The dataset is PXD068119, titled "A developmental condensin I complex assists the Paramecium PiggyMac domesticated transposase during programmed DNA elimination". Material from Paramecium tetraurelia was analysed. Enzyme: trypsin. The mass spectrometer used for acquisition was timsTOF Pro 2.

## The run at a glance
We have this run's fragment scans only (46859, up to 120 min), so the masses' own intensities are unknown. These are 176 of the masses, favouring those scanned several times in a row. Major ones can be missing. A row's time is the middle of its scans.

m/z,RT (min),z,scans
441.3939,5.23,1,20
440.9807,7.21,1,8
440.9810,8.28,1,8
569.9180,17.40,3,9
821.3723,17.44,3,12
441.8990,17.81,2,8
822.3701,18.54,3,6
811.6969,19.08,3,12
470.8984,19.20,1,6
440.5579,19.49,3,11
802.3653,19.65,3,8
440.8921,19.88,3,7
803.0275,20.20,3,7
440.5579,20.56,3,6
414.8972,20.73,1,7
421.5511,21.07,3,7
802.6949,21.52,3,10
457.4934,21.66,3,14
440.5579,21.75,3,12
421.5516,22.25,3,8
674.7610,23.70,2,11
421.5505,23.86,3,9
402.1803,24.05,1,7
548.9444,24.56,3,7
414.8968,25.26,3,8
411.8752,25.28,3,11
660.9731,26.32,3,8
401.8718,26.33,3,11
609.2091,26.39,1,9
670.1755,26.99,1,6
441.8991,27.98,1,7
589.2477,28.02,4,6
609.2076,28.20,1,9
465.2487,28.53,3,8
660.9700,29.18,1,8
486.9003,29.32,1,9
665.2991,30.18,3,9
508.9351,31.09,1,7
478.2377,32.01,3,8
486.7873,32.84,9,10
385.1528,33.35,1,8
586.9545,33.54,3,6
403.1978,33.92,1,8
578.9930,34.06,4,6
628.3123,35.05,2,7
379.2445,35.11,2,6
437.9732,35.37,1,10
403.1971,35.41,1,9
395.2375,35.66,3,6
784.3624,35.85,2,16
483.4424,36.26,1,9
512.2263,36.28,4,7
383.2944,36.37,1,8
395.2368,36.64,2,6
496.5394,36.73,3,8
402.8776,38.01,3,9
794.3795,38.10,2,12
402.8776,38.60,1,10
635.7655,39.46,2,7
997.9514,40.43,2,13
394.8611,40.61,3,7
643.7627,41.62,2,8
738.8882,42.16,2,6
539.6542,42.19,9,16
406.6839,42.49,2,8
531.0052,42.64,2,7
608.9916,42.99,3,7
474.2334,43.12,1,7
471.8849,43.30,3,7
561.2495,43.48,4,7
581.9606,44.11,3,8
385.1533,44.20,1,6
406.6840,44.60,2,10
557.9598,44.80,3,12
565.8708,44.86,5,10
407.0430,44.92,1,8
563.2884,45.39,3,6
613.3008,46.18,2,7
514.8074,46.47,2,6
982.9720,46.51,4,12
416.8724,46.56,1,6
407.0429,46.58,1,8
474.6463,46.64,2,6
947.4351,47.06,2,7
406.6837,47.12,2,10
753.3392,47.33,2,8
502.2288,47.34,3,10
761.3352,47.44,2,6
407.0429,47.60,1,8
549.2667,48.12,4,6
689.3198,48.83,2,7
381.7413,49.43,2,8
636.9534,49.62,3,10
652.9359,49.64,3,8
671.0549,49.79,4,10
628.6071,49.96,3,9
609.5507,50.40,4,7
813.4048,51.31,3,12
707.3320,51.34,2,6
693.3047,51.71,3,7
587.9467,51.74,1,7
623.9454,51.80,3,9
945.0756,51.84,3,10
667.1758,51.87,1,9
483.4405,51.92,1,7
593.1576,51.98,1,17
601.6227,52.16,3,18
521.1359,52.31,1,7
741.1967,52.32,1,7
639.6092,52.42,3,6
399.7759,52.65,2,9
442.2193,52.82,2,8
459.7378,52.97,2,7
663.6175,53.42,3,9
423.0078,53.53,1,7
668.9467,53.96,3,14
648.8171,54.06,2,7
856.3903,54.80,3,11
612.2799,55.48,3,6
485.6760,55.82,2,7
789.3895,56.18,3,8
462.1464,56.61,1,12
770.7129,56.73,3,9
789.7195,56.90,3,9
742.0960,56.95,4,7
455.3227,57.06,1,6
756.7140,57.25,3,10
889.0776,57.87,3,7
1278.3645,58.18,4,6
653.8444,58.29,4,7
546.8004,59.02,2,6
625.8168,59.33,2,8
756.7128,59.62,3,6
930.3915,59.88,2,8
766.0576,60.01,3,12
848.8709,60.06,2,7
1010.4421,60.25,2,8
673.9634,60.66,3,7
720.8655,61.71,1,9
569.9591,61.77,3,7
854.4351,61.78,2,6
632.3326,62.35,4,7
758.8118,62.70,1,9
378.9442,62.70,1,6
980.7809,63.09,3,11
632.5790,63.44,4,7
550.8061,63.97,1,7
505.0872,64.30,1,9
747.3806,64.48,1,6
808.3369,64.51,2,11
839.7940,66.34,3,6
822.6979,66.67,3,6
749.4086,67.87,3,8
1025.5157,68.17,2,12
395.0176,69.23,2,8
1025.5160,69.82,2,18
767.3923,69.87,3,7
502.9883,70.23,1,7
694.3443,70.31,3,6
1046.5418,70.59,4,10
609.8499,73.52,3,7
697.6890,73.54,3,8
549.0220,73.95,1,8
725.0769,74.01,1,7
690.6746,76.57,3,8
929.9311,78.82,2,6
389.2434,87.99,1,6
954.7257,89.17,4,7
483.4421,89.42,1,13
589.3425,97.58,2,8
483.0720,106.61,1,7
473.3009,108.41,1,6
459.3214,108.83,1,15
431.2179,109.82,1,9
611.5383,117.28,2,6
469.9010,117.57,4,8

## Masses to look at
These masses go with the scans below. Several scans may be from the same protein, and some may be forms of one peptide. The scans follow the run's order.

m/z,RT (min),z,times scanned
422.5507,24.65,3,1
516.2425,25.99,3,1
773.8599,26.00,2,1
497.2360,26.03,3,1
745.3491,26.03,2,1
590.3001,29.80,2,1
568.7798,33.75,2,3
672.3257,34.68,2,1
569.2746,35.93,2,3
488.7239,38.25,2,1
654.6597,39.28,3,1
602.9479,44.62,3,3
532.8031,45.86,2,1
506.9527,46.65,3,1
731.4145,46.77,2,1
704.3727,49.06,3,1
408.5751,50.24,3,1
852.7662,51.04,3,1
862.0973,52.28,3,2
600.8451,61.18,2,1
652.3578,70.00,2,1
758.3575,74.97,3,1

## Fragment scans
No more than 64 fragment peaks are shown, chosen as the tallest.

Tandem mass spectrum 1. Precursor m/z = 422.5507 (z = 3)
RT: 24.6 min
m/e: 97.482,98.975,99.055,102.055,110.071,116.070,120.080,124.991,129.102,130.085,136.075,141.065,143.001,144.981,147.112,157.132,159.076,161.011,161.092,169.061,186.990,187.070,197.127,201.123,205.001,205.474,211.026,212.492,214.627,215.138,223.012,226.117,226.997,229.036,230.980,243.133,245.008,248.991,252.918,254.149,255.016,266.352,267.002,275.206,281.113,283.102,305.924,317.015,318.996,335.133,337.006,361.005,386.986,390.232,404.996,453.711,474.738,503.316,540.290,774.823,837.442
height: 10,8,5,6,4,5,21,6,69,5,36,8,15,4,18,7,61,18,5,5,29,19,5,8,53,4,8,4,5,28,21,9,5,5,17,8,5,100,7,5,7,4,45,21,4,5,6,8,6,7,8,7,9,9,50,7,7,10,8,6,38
Ions assigned: 102.06 = immonium E; 129.10 = y1-H2O+; 130.09 = y1-NH3+; 136.08 = immonium Y; 147.11 = y1+; 159.08 = a2+; 169.06 = b2-H2O+; 187.07 = b2+; 275.21 = y2+; 335.13 = internal GNY; 390.23 = y3+; 474.74 = y8-H2O++; 503.32 = y4+; 540.29 = y9++; 837.44 = y7+
Candidates, best first:
1. DAIEGNYIDKK (99%)

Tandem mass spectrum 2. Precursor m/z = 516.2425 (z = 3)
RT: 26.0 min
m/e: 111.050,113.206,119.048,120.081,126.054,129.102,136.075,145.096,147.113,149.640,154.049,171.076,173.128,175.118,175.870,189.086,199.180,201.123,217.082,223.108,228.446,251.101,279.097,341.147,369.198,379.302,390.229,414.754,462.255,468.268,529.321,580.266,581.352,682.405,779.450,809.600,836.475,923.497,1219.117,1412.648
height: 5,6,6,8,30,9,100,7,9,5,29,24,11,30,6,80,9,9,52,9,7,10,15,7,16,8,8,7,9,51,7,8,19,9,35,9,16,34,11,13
Ions assigned: 136.08 = immonium Y; 175.12 = y1+; 189.09 = a2+; 217.08 = b2+; 251.10 = internal YD-CO; 279.10 = internal YD; 369.20 = y2+; 390.23 = y6++; 462.26 = y8++; 468.27 = y3+; 581.35 = y4+; 682.41 = y5+; 779.45 = y6+; 836.48 = y7+; 923.50 = y8+
Candidates, best first:
1. SEYDESGPTIVH(+57.02)R (90%)

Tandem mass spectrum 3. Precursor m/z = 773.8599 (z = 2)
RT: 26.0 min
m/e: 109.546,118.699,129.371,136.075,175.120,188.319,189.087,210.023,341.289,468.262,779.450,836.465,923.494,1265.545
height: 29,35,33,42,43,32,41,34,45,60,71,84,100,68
Ions assigned: 136.08 = immonium Y; 175.12 = y1+; 189.09 = a2+; 468.26 = y3+; 779.45 = y6+; 836.47 = y7+; 923.49 = y8+
Candidates, best first:
1. SEYDESGPTIVH(+57.02)R (40%)
2. another sequence or form (60%)

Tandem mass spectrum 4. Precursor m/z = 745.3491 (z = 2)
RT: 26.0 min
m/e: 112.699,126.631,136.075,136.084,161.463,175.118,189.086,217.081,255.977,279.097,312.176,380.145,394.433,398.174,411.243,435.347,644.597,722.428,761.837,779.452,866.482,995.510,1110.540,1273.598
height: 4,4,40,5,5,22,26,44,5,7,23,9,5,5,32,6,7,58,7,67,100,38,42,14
Relative to scan 2, the neutral mass is about 57.02 Da lighter. The peaks in common include scan 2's b2+ and y1+. Moved by the same mass: scan 2's y2+ to 312.18, y3+ to 411.24, y6+ to 722.43, y7+ to 779.45, y8+ to 866.48.
Ions assigned: 136.08 = immonium Y; 175.12 = y1+; 189.09 = a2+; 217.08 = b2+; 279.10 = internal YD; 312.18 = y2+; 380.15 = b3+; 411.24 = y3+; 722.43 = y6+; 779.45 = y7+; 866.48 = y8+; 995.51 = y9+; 1110.54 = y10+; 1273.60 = y11+
Candidates, best first:
1. SEYDESGPTIVHR (99%)

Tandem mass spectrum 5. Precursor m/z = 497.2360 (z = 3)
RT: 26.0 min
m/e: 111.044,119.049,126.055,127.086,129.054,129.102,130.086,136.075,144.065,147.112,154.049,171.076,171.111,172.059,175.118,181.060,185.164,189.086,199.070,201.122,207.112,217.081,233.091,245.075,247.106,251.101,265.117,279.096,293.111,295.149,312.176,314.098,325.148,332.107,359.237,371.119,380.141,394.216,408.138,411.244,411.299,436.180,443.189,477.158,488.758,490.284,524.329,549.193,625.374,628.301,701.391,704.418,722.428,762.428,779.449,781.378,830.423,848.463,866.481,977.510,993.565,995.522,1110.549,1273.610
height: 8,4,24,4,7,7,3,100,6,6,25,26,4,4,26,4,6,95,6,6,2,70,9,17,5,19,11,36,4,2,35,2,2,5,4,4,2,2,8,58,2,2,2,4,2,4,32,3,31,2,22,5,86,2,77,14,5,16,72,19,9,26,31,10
The same neutral mass as scan 4, at another charge and at about the same time. Shared peaks include that scan's y2+, y3+, y6+, y7+, y8+, y9+, y10+ and y11+.
Ions assigned: 136.08 = immonium Y; 175.12 = y1+; 189.09 = a2+; 199.07 = b2-H2O+; 217.08 = b2+; 245.08 = internal DE; 251.10 = internal YD-CO; 265.12 = internal EY-CO; 279.10 = internal YD; 293.11 = internal EY; 295.15 = y2-NH3+; 312.18 = y2+; 314.10 = internal DES-H2O; 332.11 = internal DES; 380.14 = b3+; 394.22 = y3-NH3+; 408.14 = internal EYD; 411.24 = y3+; 477.16 = b4-H2O+; 524.33 = y4+; 625.37 = y5+; 628.30 = y11-H2O++; 704.42 = y6-H2O+; 722.43 = y6+; 762.43 = y7-NH3+; 779.45 = y7+; 848.46 = y8-H2O+; 866.48 = y8+; 977.51 = y9-H2O+; 995.52 = y9+; 1110.55 = y10+; 1273.61 = y11+
Candidates, best first:
1. SEYDESGPTIVHR (99%)

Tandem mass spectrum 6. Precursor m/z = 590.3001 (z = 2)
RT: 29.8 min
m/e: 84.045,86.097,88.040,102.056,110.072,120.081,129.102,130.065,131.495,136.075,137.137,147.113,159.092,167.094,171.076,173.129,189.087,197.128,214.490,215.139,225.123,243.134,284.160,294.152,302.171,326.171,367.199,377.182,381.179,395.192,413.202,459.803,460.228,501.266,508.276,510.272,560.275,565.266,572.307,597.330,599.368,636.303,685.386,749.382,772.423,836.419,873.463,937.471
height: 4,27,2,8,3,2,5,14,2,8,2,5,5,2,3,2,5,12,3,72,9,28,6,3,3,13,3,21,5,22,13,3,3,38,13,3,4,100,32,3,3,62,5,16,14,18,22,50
Ions assigned: 84.05 = immonium E-H2O; 86.10 = immonium L/I; 102.06 = a1+; 129.10 = y1-H2O+; 147.11 = y1+; 171.08 = internal TS-H2O; 189.09 = internal TS; 215.14 = a2+; 225.12 = b2-H2O+; 243.13 = b2+; 284.16 = internal LTS-H2O; 294.15 = y2+; 302.17 = internal LTS; 326.17 = b3-H2O+; 381.18 = y3+; 413.20 = b4-H2O+; 460.23 = y9-H2O++; 501.27 = y5-CH4SO+; 565.27 = y5+; 572.31 = y6-CH4SO+; 597.33 = b6-H2O+; 636.30 = y6+; 685.39 = y7-CH4SO+; 749.38 = y7+; 772.42 = y8-CH4SO+; 836.42 = y8+; 873.46 = y9-CH4SO+; 937.47 = y9+
Candidates, best first:
1. ELTSLAPSSM(+15.99)K (99%)

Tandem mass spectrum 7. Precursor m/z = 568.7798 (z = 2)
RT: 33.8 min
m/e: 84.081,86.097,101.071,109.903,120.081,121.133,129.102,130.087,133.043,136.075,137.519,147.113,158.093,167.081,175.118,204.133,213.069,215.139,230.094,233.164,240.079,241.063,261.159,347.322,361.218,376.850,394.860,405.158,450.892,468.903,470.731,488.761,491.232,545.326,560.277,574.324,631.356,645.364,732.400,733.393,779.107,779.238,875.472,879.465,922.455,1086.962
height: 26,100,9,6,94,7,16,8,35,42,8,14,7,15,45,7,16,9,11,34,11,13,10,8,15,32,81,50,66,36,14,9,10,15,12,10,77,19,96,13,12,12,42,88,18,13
Ions assigned: 120.08 = immonium F; 133.04 = a1+; 158.09 = y1-NH3+; 175.12 = y1+; 230.09 = a2+; 240.08 = b2-H2O+; 361.22 = y3+; 405.16 = b3+; 488.76 = y9++; 574.32 = y5+; 631.36 = y6+; 732.40 = y7+; 879.47 = y8+
Candidates, best first:
1. C(+57.02)PFTGNVSVR (99%)

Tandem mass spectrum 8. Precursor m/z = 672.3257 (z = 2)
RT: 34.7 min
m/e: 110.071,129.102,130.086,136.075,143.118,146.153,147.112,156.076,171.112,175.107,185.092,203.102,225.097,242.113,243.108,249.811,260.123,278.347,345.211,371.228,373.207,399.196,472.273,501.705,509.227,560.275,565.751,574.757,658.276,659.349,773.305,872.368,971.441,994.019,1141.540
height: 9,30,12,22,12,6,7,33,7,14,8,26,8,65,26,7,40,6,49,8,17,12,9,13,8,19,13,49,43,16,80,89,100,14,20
Ions assigned: 110.07 = immonium H; 143.12 = internal GI-CO; 156.08 = y1+; 171.11 = internal GI; 175.11 = a2+; 185.09 = b2-H2O+; 203.10 = b2+; 225.10 = y2-H2O+; 242.11 = b3-H2O+; 243.11 = y2+; 260.12 = b3+; 345.21 = a4+; 371.23 = internal TGIV; 373.21 = b4+; 399.20 = y4+; 472.27 = b5+; 658.28 = y7+; 773.31 = y8+; 872.37 = y9+; 971.44 = y10+; 1141.54 = y12+
Candidates, best first:
1. TTGIVVDSGDGVSH (99%)

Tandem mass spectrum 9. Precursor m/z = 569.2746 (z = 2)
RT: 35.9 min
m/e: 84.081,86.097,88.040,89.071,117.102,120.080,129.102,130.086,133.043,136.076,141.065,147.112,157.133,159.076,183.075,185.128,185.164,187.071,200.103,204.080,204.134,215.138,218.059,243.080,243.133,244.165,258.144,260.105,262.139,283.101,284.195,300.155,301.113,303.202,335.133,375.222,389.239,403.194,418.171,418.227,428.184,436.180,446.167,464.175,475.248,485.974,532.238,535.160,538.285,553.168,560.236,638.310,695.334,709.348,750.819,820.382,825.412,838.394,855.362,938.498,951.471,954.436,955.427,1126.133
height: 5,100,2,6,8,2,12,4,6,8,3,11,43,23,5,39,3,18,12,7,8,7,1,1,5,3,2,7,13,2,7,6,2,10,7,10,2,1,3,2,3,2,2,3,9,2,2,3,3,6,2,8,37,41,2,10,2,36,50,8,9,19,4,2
Relative to scan 1, the neutral mass is about 128.10 Da lighter. Recurring here: that scan's b2+ and y1+. Moved by the same mass: scan 1's y3+ to 262.14 (y2+ here), y4+ to 375.22 (y3+ here), y7+ to 709.35 (y6+ here).
Ions assigned: 84.08 = immonium K-NH3; 86.10 = immonium L/I; 88.04 = a1+; 129.10 = y1-H2O+; 130.09 = y1-NH3+; 136.08 = immonium Y; 147.11 = y1+; 159.08 = a2+; 187.07 = b2+; 215.14 = internal IE-CO; 243.13 = internal IE; 262.14 = y2+; 283.10 = internal EGN-H2O; 300.16 = b3+; 301.11 = internal EGN; 335.13 = internal GNY; 375.22 = y3+; 464.18 = internal EGNY; 538.29 = y4+; 709.35 = y6+; 820.38 = y7-H2O+; 838.39 = y7+; 951.47 = y8+
Candidates, best first:
1. DAIEGNYIDK (99%)
Looks chimeric with: ALVC(+57.02)GYGDVGK, 2+, precursor 569.78. Ions: 185.13 = b2+; 204.13 = y2+; 284.20 = b3+; 303.20 = y3+; 418.23 = y4+; 475.25 = y5+; 638.31 = y6+; 695.33 = y7+; 855.36 = y8+; 954.44 = y9+

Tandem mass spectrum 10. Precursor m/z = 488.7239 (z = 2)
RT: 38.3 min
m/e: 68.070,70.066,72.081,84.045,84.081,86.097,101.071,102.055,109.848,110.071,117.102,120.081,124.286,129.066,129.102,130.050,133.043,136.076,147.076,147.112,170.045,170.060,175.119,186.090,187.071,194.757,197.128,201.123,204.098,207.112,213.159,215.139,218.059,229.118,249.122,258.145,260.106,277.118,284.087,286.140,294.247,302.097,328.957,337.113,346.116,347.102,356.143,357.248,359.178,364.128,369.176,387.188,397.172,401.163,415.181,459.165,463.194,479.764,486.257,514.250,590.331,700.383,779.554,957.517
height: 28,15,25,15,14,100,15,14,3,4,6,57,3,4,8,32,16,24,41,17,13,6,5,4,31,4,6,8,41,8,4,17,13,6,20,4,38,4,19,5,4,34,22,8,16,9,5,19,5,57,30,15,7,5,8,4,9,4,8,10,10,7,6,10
Ions assigned: 72.08 = immonium V; 84.05 = immonium E-H2O; 86.10 = immonium L/I; 101.07 = immonium Q; 102.06 = a1+; 129.07 = y1-H2O+; 130.05 = y1-NH3+; 133.04 = immonium C(cam); 147.08 = y1+; 187.07 = b2+; 201.12 = internal DI-CO; 204.10 = y2+; 213.16 = internal IV; 218.06 = internal C(+57.02)G; 229.12 = internal DI; 260.11 = internal VC(+57.02); 284.09 = b3-H2O+; 286.14 = internal GDI; 302.10 = b3+; 346.12 = y3-H2O+; 347.10 = y3-NH3+; 364.13 = y3+; 387.19 = a4+; 397.17 = b4-H2O+; 415.18 = b4+; 463.19 = y4+; 486.26 = a5+; 514.25 = b5+
Candidates, best first:
1. EGDIVVC(+57.02)GQ (99%)

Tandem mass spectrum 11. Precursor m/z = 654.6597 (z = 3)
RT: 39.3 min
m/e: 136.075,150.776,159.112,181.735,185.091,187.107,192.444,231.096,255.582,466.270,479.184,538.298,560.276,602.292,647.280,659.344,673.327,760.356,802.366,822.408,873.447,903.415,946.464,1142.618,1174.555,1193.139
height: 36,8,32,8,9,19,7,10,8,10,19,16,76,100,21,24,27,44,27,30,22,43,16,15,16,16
Ions assigned: 159.11 = a2+; 185.09 = internal SP; 187.11 = b2+; 231.10 = internal TE; 479.18 = internal PEDH; 602.29 = y5+; 647.28 = b6-H2O+; 673.33 = y6+; 802.37 = y7+; 903.42 = y8+; 946.46 = b9+
Candidates, best first:
1. VSPEDHPALLTEAPM(+15.99)NPK (90%)

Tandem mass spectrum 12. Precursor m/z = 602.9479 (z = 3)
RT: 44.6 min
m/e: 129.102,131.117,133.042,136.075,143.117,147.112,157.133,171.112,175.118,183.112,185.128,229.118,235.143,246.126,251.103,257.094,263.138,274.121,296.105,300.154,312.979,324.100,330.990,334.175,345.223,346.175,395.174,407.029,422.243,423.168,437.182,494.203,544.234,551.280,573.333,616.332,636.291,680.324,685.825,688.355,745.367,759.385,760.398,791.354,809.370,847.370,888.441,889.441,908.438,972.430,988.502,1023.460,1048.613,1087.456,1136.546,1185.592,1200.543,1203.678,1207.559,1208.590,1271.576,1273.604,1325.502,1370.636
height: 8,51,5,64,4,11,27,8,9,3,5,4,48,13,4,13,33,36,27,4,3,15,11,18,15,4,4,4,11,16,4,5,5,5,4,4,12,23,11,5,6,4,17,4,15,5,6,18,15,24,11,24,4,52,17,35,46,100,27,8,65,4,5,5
Ions assigned: 129.10 = y1-H2O+; 133.04 = immonium C(cam); 136.08 = immonium Y; 147.11 = y1+; 246.13 = a2+; 274.12 = b2+; 300.15 = internal ALD; 334.18 = internal YVA; 422.24 = y3+; 423.17 = internal C(+57.02)YV; 437.18 = b3+; 494.20 = internal C(+57.02)YVA; 544.23 = y8++; 551.28 = y4+; 636.29 = y10++; 680.32 = y5+; 685.83 = y11++; 745.37 = y6-CH4SO+; 791.35 = y6-H2O+; 809.37 = y6+; 847.37 = y13++; 908.44 = y7-CH4SO+; 972.43 = y7+; 1023.46 = y8-CH4SO+; 1087.46 = y8+; 1136.55 = y9-CH4SO+; 1200.54 = y9+; 1271.58 = y10+; 1370.64 = y11+
Candidates, best first:
1. LC(+57.02)YVALDYEEEM(+15.99)KK (99%)

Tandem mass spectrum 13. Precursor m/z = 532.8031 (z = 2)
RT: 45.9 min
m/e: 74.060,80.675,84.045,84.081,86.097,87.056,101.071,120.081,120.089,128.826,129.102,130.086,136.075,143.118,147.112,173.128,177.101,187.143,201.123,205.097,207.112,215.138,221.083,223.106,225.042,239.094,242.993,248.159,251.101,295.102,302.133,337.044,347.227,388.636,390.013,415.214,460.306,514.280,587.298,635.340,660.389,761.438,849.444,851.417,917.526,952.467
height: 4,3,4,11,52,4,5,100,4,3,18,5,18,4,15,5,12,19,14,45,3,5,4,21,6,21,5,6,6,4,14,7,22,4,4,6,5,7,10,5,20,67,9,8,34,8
Ions assigned: 74.06 = immonium T; 84.05 = immonium E-H2O; 84.08 = immonium K-NH3; 86.10 = immonium L/I; 120.08 = immonium F; 129.10 = y1-H2O+; 130.09 = y1-NH3+; 147.11 = y1+; 173.13 = internal VT-CO; 177.10 = a2+; 201.12 = internal VT; 205.10 = b2+; 248.16 = y2+; 302.13 = internal TEA; 347.23 = y3+; 415.21 = internal TEAI; 660.39 = y6+; 761.44 = y7+; 917.53 = y9+
Candidates, best first:
1. FGVTEAIVTK (99%)

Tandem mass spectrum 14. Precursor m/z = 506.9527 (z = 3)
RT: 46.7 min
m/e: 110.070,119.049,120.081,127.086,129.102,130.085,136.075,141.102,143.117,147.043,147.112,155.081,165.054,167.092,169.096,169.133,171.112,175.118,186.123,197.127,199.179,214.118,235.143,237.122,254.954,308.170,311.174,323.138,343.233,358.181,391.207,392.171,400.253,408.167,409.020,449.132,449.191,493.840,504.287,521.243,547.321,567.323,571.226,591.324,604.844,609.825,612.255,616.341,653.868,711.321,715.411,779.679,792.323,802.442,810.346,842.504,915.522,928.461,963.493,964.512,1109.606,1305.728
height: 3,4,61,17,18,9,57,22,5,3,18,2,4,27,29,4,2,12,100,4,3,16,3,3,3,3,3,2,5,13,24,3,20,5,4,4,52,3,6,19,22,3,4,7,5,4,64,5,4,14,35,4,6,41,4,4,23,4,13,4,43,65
Ions assigned: 110.07 = immonium H; 120.08 = immonium F; 127.09 = internal GP-CO; 129.10 = y1-H2O+; 130.09 = y1-NH3+; 141.10 = internal PA-CO; 147.11 = y1+; 155.08 = internal GP; 169.10 = internal PA; 169.13 = internal VP-CO; 186.12 = a2+; 197.13 = internal VP; 214.12 = b2+; 308.17 = internal H(+57.02)I; 311.17 = b3+; 343.23 = y3+; 391.21 = internal PVH(+57.02); 400.25 = y4+; 504.29 = internal PVH(+57.02)I; 547.32 = y5+; 591.32 = internal PVH(+57.02)IS; 604.84 = y11++; 715.41 = y7+; 802.44 = y8+; 915.52 = y9+; 1109.61 = y10+; 1305.73 = y12+
Candidates, best first:
1. NVPVH(+57.02)ISPAFGPVK (90%)

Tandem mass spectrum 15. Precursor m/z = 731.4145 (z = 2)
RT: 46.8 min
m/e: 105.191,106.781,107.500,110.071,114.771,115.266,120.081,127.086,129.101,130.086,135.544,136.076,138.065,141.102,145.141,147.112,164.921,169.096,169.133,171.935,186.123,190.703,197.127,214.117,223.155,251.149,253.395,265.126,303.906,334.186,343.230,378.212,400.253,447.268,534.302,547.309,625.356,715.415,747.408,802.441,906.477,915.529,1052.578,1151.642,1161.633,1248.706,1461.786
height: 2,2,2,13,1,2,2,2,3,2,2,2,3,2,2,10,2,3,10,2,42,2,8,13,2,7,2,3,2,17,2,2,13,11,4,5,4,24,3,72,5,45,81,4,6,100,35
Against scan 14, the neutral mass is about 57.02 Da lighter. Shared peaks include scan 14's b2+, y1+, y3+, y4+, y7+, y8+ and y9+. Shifted by that mass: scan 14's y10+ to 1052.58, y12+ to 1248.71.
Ions assigned: 110.07 = immonium H; 120.08 = immonium F; 129.10 = y1-H2O+; 130.09 = y1-NH3+; 141.10 = internal PA-CO; 147.11 = y1+; 169.10 = internal PA; 169.13 = internal VP-CO; 186.12 = a2+; 197.13 = internal VP; 214.12 = b2+; 223.16 = internal HI-CO; 251.15 = internal HI; 334.19 = internal PVH; 343.23 = y3+; 400.25 = y4+; 447.27 = internal PVHI; 534.30 = internal PVHIS; 547.31 = b5+; 715.42 = y7+; 747.41 = b7+; 802.44 = y8+; 915.53 = y9+; 1052.58 = y10+; 1151.64 = y11+; 1248.71 = y12+
Candidates, best first:
1. NVPVHISPAFGPVK (99%)

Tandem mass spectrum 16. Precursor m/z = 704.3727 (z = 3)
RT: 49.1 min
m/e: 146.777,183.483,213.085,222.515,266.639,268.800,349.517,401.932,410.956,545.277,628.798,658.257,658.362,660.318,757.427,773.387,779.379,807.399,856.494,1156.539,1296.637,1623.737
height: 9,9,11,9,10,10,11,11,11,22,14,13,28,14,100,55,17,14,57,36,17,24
Ions assigned: 213.09 = internal PD; 545.28 = y4+; 658.36 = y5+; 660.32 = b5+; 757.43 = y6+; 773.39 = b6+; 856.49 = y7+; 1156.54 = b10+
Candidates, best first:
1. NRPYELPDGNVVVIQNQR (90%)

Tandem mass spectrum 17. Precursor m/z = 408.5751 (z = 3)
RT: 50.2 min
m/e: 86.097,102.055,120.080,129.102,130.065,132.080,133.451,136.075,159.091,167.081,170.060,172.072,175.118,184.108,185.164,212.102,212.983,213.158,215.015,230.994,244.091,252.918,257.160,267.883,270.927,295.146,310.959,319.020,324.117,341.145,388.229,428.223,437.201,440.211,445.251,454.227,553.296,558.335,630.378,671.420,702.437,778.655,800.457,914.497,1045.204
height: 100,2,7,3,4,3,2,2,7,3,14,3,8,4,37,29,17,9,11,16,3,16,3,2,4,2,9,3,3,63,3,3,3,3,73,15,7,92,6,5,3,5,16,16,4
Ions assigned: 86.10 = immonium L/I; 102.06 = immonium E; 172.07 = internal GN; 175.12 = y1+; 184.11 = internal PN-CO; 185.16 = a2+; 212.10 = internal PN; 213.16 = b2+; 244.09 = internal NE; 257.16 = y2-NH3+; 341.15 = internal PNE; 388.23 = y3+; 428.22 = y4-NH3+; 445.25 = y4+; 454.23 = internal IPNE; 553.30 = b5+; 558.34 = y5+; 671.42 = y6+; 800.46 = y7+; 914.50 = y8+
Candidates, best first:
1. VIPNEIIGNVR (99%)

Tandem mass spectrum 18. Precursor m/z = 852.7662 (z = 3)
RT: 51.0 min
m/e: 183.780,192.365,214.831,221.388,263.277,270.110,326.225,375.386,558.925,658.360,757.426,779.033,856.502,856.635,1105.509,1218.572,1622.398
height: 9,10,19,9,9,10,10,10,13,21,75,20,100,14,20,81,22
Compared with scan 16, the neutral mass is about 445.18 Da heavier. The peaks in common include that scan's y5+, y6+ and y7+. Shifted by that mass: that scan's b5+ to 1105.51 (b10+ here), b6+ to 1218.57 (b11+ here).
Ions assigned: 270.11 = b3-H2O+; 658.36 = y5+; 757.43 = y6+; 856.50 = y7+; 1105.51 = b10+; 1218.57 = b11+
Candidates, best first:
1. ESAASNRPYELPDGNVVVIQNQR (60%)
2. another sequence or form (40%)

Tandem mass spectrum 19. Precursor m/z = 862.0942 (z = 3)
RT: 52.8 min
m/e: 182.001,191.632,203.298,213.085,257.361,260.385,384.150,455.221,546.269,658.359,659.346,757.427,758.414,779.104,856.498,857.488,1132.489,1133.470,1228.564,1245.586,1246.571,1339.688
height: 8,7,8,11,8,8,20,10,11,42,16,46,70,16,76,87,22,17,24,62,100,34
Ions assigned: 213.09 = internal PD; 384.15 = internal PDGN; 546.27 = y4+; 659.35 = y5+; 758.41 = y6+; 857.49 = y7+; 1132.49 = b10+; 1228.56 = b11-NH3+; 1245.59 = b11+; 1339.69 = y12+
Candidates, best first:
1. ESAANNRPYELPDGNVVVIQNQ(+0.98)R (25%)
2. ESAANNRPYELPDGNVVVIQN(+0.98)QR (20%)
3. ESAANNRPYELPDGNVVVIQ(+0.98)NQR (20%)
4. ESAANNRPYELPDGN(+0.98)VVVIQNQR (15%)
5. another sequence or form (20%)
The peaks do not settle the modification site.

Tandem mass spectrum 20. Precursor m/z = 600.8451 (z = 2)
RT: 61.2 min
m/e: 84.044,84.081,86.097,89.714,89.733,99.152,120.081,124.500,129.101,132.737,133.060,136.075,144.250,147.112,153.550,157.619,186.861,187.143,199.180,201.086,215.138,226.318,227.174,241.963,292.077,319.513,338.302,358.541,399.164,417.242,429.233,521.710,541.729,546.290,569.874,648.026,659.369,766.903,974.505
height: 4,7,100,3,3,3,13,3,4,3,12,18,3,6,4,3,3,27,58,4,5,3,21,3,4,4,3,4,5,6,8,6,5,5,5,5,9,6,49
Ions assigned: 84.04 = immonium E-H2O; 84.08 = immonium K-NH3; 86.10 = immonium L/I; 129.10 = y1-H2O+; 147.11 = y1+; 199.18 = a2+; 201.09 = internal EA; 227.17 = b2+; 417.24 = y4+; 429.23 = b4+; 546.29 = y5+; 659.37 = y6+; 974.51 = y9+
Candidates, best first:
1. LLSDIIEAAQK (99%)

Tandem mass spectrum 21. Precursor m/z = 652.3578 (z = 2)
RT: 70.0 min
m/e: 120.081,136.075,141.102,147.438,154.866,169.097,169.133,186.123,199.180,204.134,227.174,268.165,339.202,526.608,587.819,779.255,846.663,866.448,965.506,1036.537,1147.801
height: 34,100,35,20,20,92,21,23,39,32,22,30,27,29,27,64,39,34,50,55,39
Ions assigned: 120.08 = immonium F; 141.10 = a2+; 169.10 = b2+; 186.12 = y2-H2O+; 199.18 = internal LL-CO; 204.13 = y2+; 227.17 = internal LL; 268.17 = b3+; 339.20 = b4+; 866.45 = y7+; 965.51 = y8+; 1036.54 = y9+
Candidates, best first:
1. APVAVC(+57.02)EFLLGK (90%)

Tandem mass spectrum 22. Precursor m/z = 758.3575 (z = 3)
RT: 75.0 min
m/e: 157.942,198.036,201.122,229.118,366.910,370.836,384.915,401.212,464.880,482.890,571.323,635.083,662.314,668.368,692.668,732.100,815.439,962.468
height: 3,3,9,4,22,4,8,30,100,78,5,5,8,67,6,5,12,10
Ions assigned: 201.12 = a2+; 229.12 = b2+; 401.21 = y3+; 571.32 = y5+; 662.31 = b6+; 668.37 = y6+; 815.44 = y7+; 962.47 = y8+
Candidates, best first:
1. DLYGNVVM(+15.99)SGGTTM(+15.99)FPGIPER (90%)

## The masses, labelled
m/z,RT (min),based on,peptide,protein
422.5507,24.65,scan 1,DAIEGNYIDKK,Small ribosomal subunit protein uS17 N-terminal domain-containing protein (A0BVQ1)
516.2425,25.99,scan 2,SEYDESGPTIVH(+57.02)R,act1-1
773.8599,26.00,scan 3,SEYDESGPTIVH(+57.02)R (only a guess),"act1-1, if the peptide is right"
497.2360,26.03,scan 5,SEYDESGPTIVHR,act1-1
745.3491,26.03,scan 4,SEYDESGPTIVHR,act1-1
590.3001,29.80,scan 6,ELTSLAPSSM(+15.99)K,act1-1
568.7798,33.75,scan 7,C(+57.02)PFTGNVSVR,Small ribosomal subunit protein uS17 N-terminal domain-containing protein (A0BVQ1)
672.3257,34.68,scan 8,TTGIVVDSGDGVSH,act1-1
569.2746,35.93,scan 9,DAIEGNYIDK,Small ribosomal subunit protein uS17 N-terminal domain-containing protein (A0BVQ1)
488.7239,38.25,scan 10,EGDIVVC(+57.02)GQ,Small ribosomal subunit protein uS17 N-terminal domain-containing protein (A0BVQ1)
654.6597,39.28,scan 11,VSPEDHPALLTEAPM(+15.99)NPK,a variant or close relative of act1-1
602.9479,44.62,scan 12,LC(+57.02)YVALDYEEEM(+15.99)KK,act1-1
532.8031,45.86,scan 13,FGVTEAIVTK,Arginine kinase (A0DIA0)
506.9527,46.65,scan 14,NVPVH(+57.02)ISPAFGPVK,Small ribosomal subunit protein uS17 N-terminal domain-containing protein (A0BVQ1)
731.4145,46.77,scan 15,NVPVHISPAFGPVK,Small ribosomal subunit protein uS17 N-terminal domain-containing protein (A0BVQ1)
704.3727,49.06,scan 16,NRPYELPDGNVVVIQNQR,act1-1
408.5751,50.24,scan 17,VIPNEIIGNVR,Small ribosomal subunit protein uS17 N-terminal domain-containing protein (A0BVQ1)
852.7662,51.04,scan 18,ESAASNRPYELPDGNVVVIQNQR (uncertain),"a variant or close relative of act1-1, if the peptide is right"
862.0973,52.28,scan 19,ESAANNRPYELPDGNVVVIQNQ(+0.98)R (only a guess),"act1-1, if the peptide is right"
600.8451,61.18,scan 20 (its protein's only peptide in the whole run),LLSDIIEAAQK,Uncharacterized protein (A0CD93) (rests on one peptide)
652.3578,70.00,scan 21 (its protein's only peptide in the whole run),APVAVC(+57.02)EFLLGK,Chromo domain-containing protein (A0CWH9) (rests on one peptide)
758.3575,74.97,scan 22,DLYGNVVM(+15.99)SGGTTM(+15.99)FPGIPER,act1-1

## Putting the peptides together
- Scans 1, 7, 9, 10, 14, 15 and 17: 6 peptides of Small ribosomal subunit protein uS17 N-terminal domain-containing protein (GSPATT00032470001, A0BVQ1). These scans cover residues 76-96, 135-157 and 172-182 of its 188 residues.
- Scans 2, 4, 5, 6, 8, 11, 12, 16 and 22: 7 peptides of Actin 1 isoform 1 (act1-1, Q867E9) or of its close relatives. Scans 3, 18 and 19 may belong here too.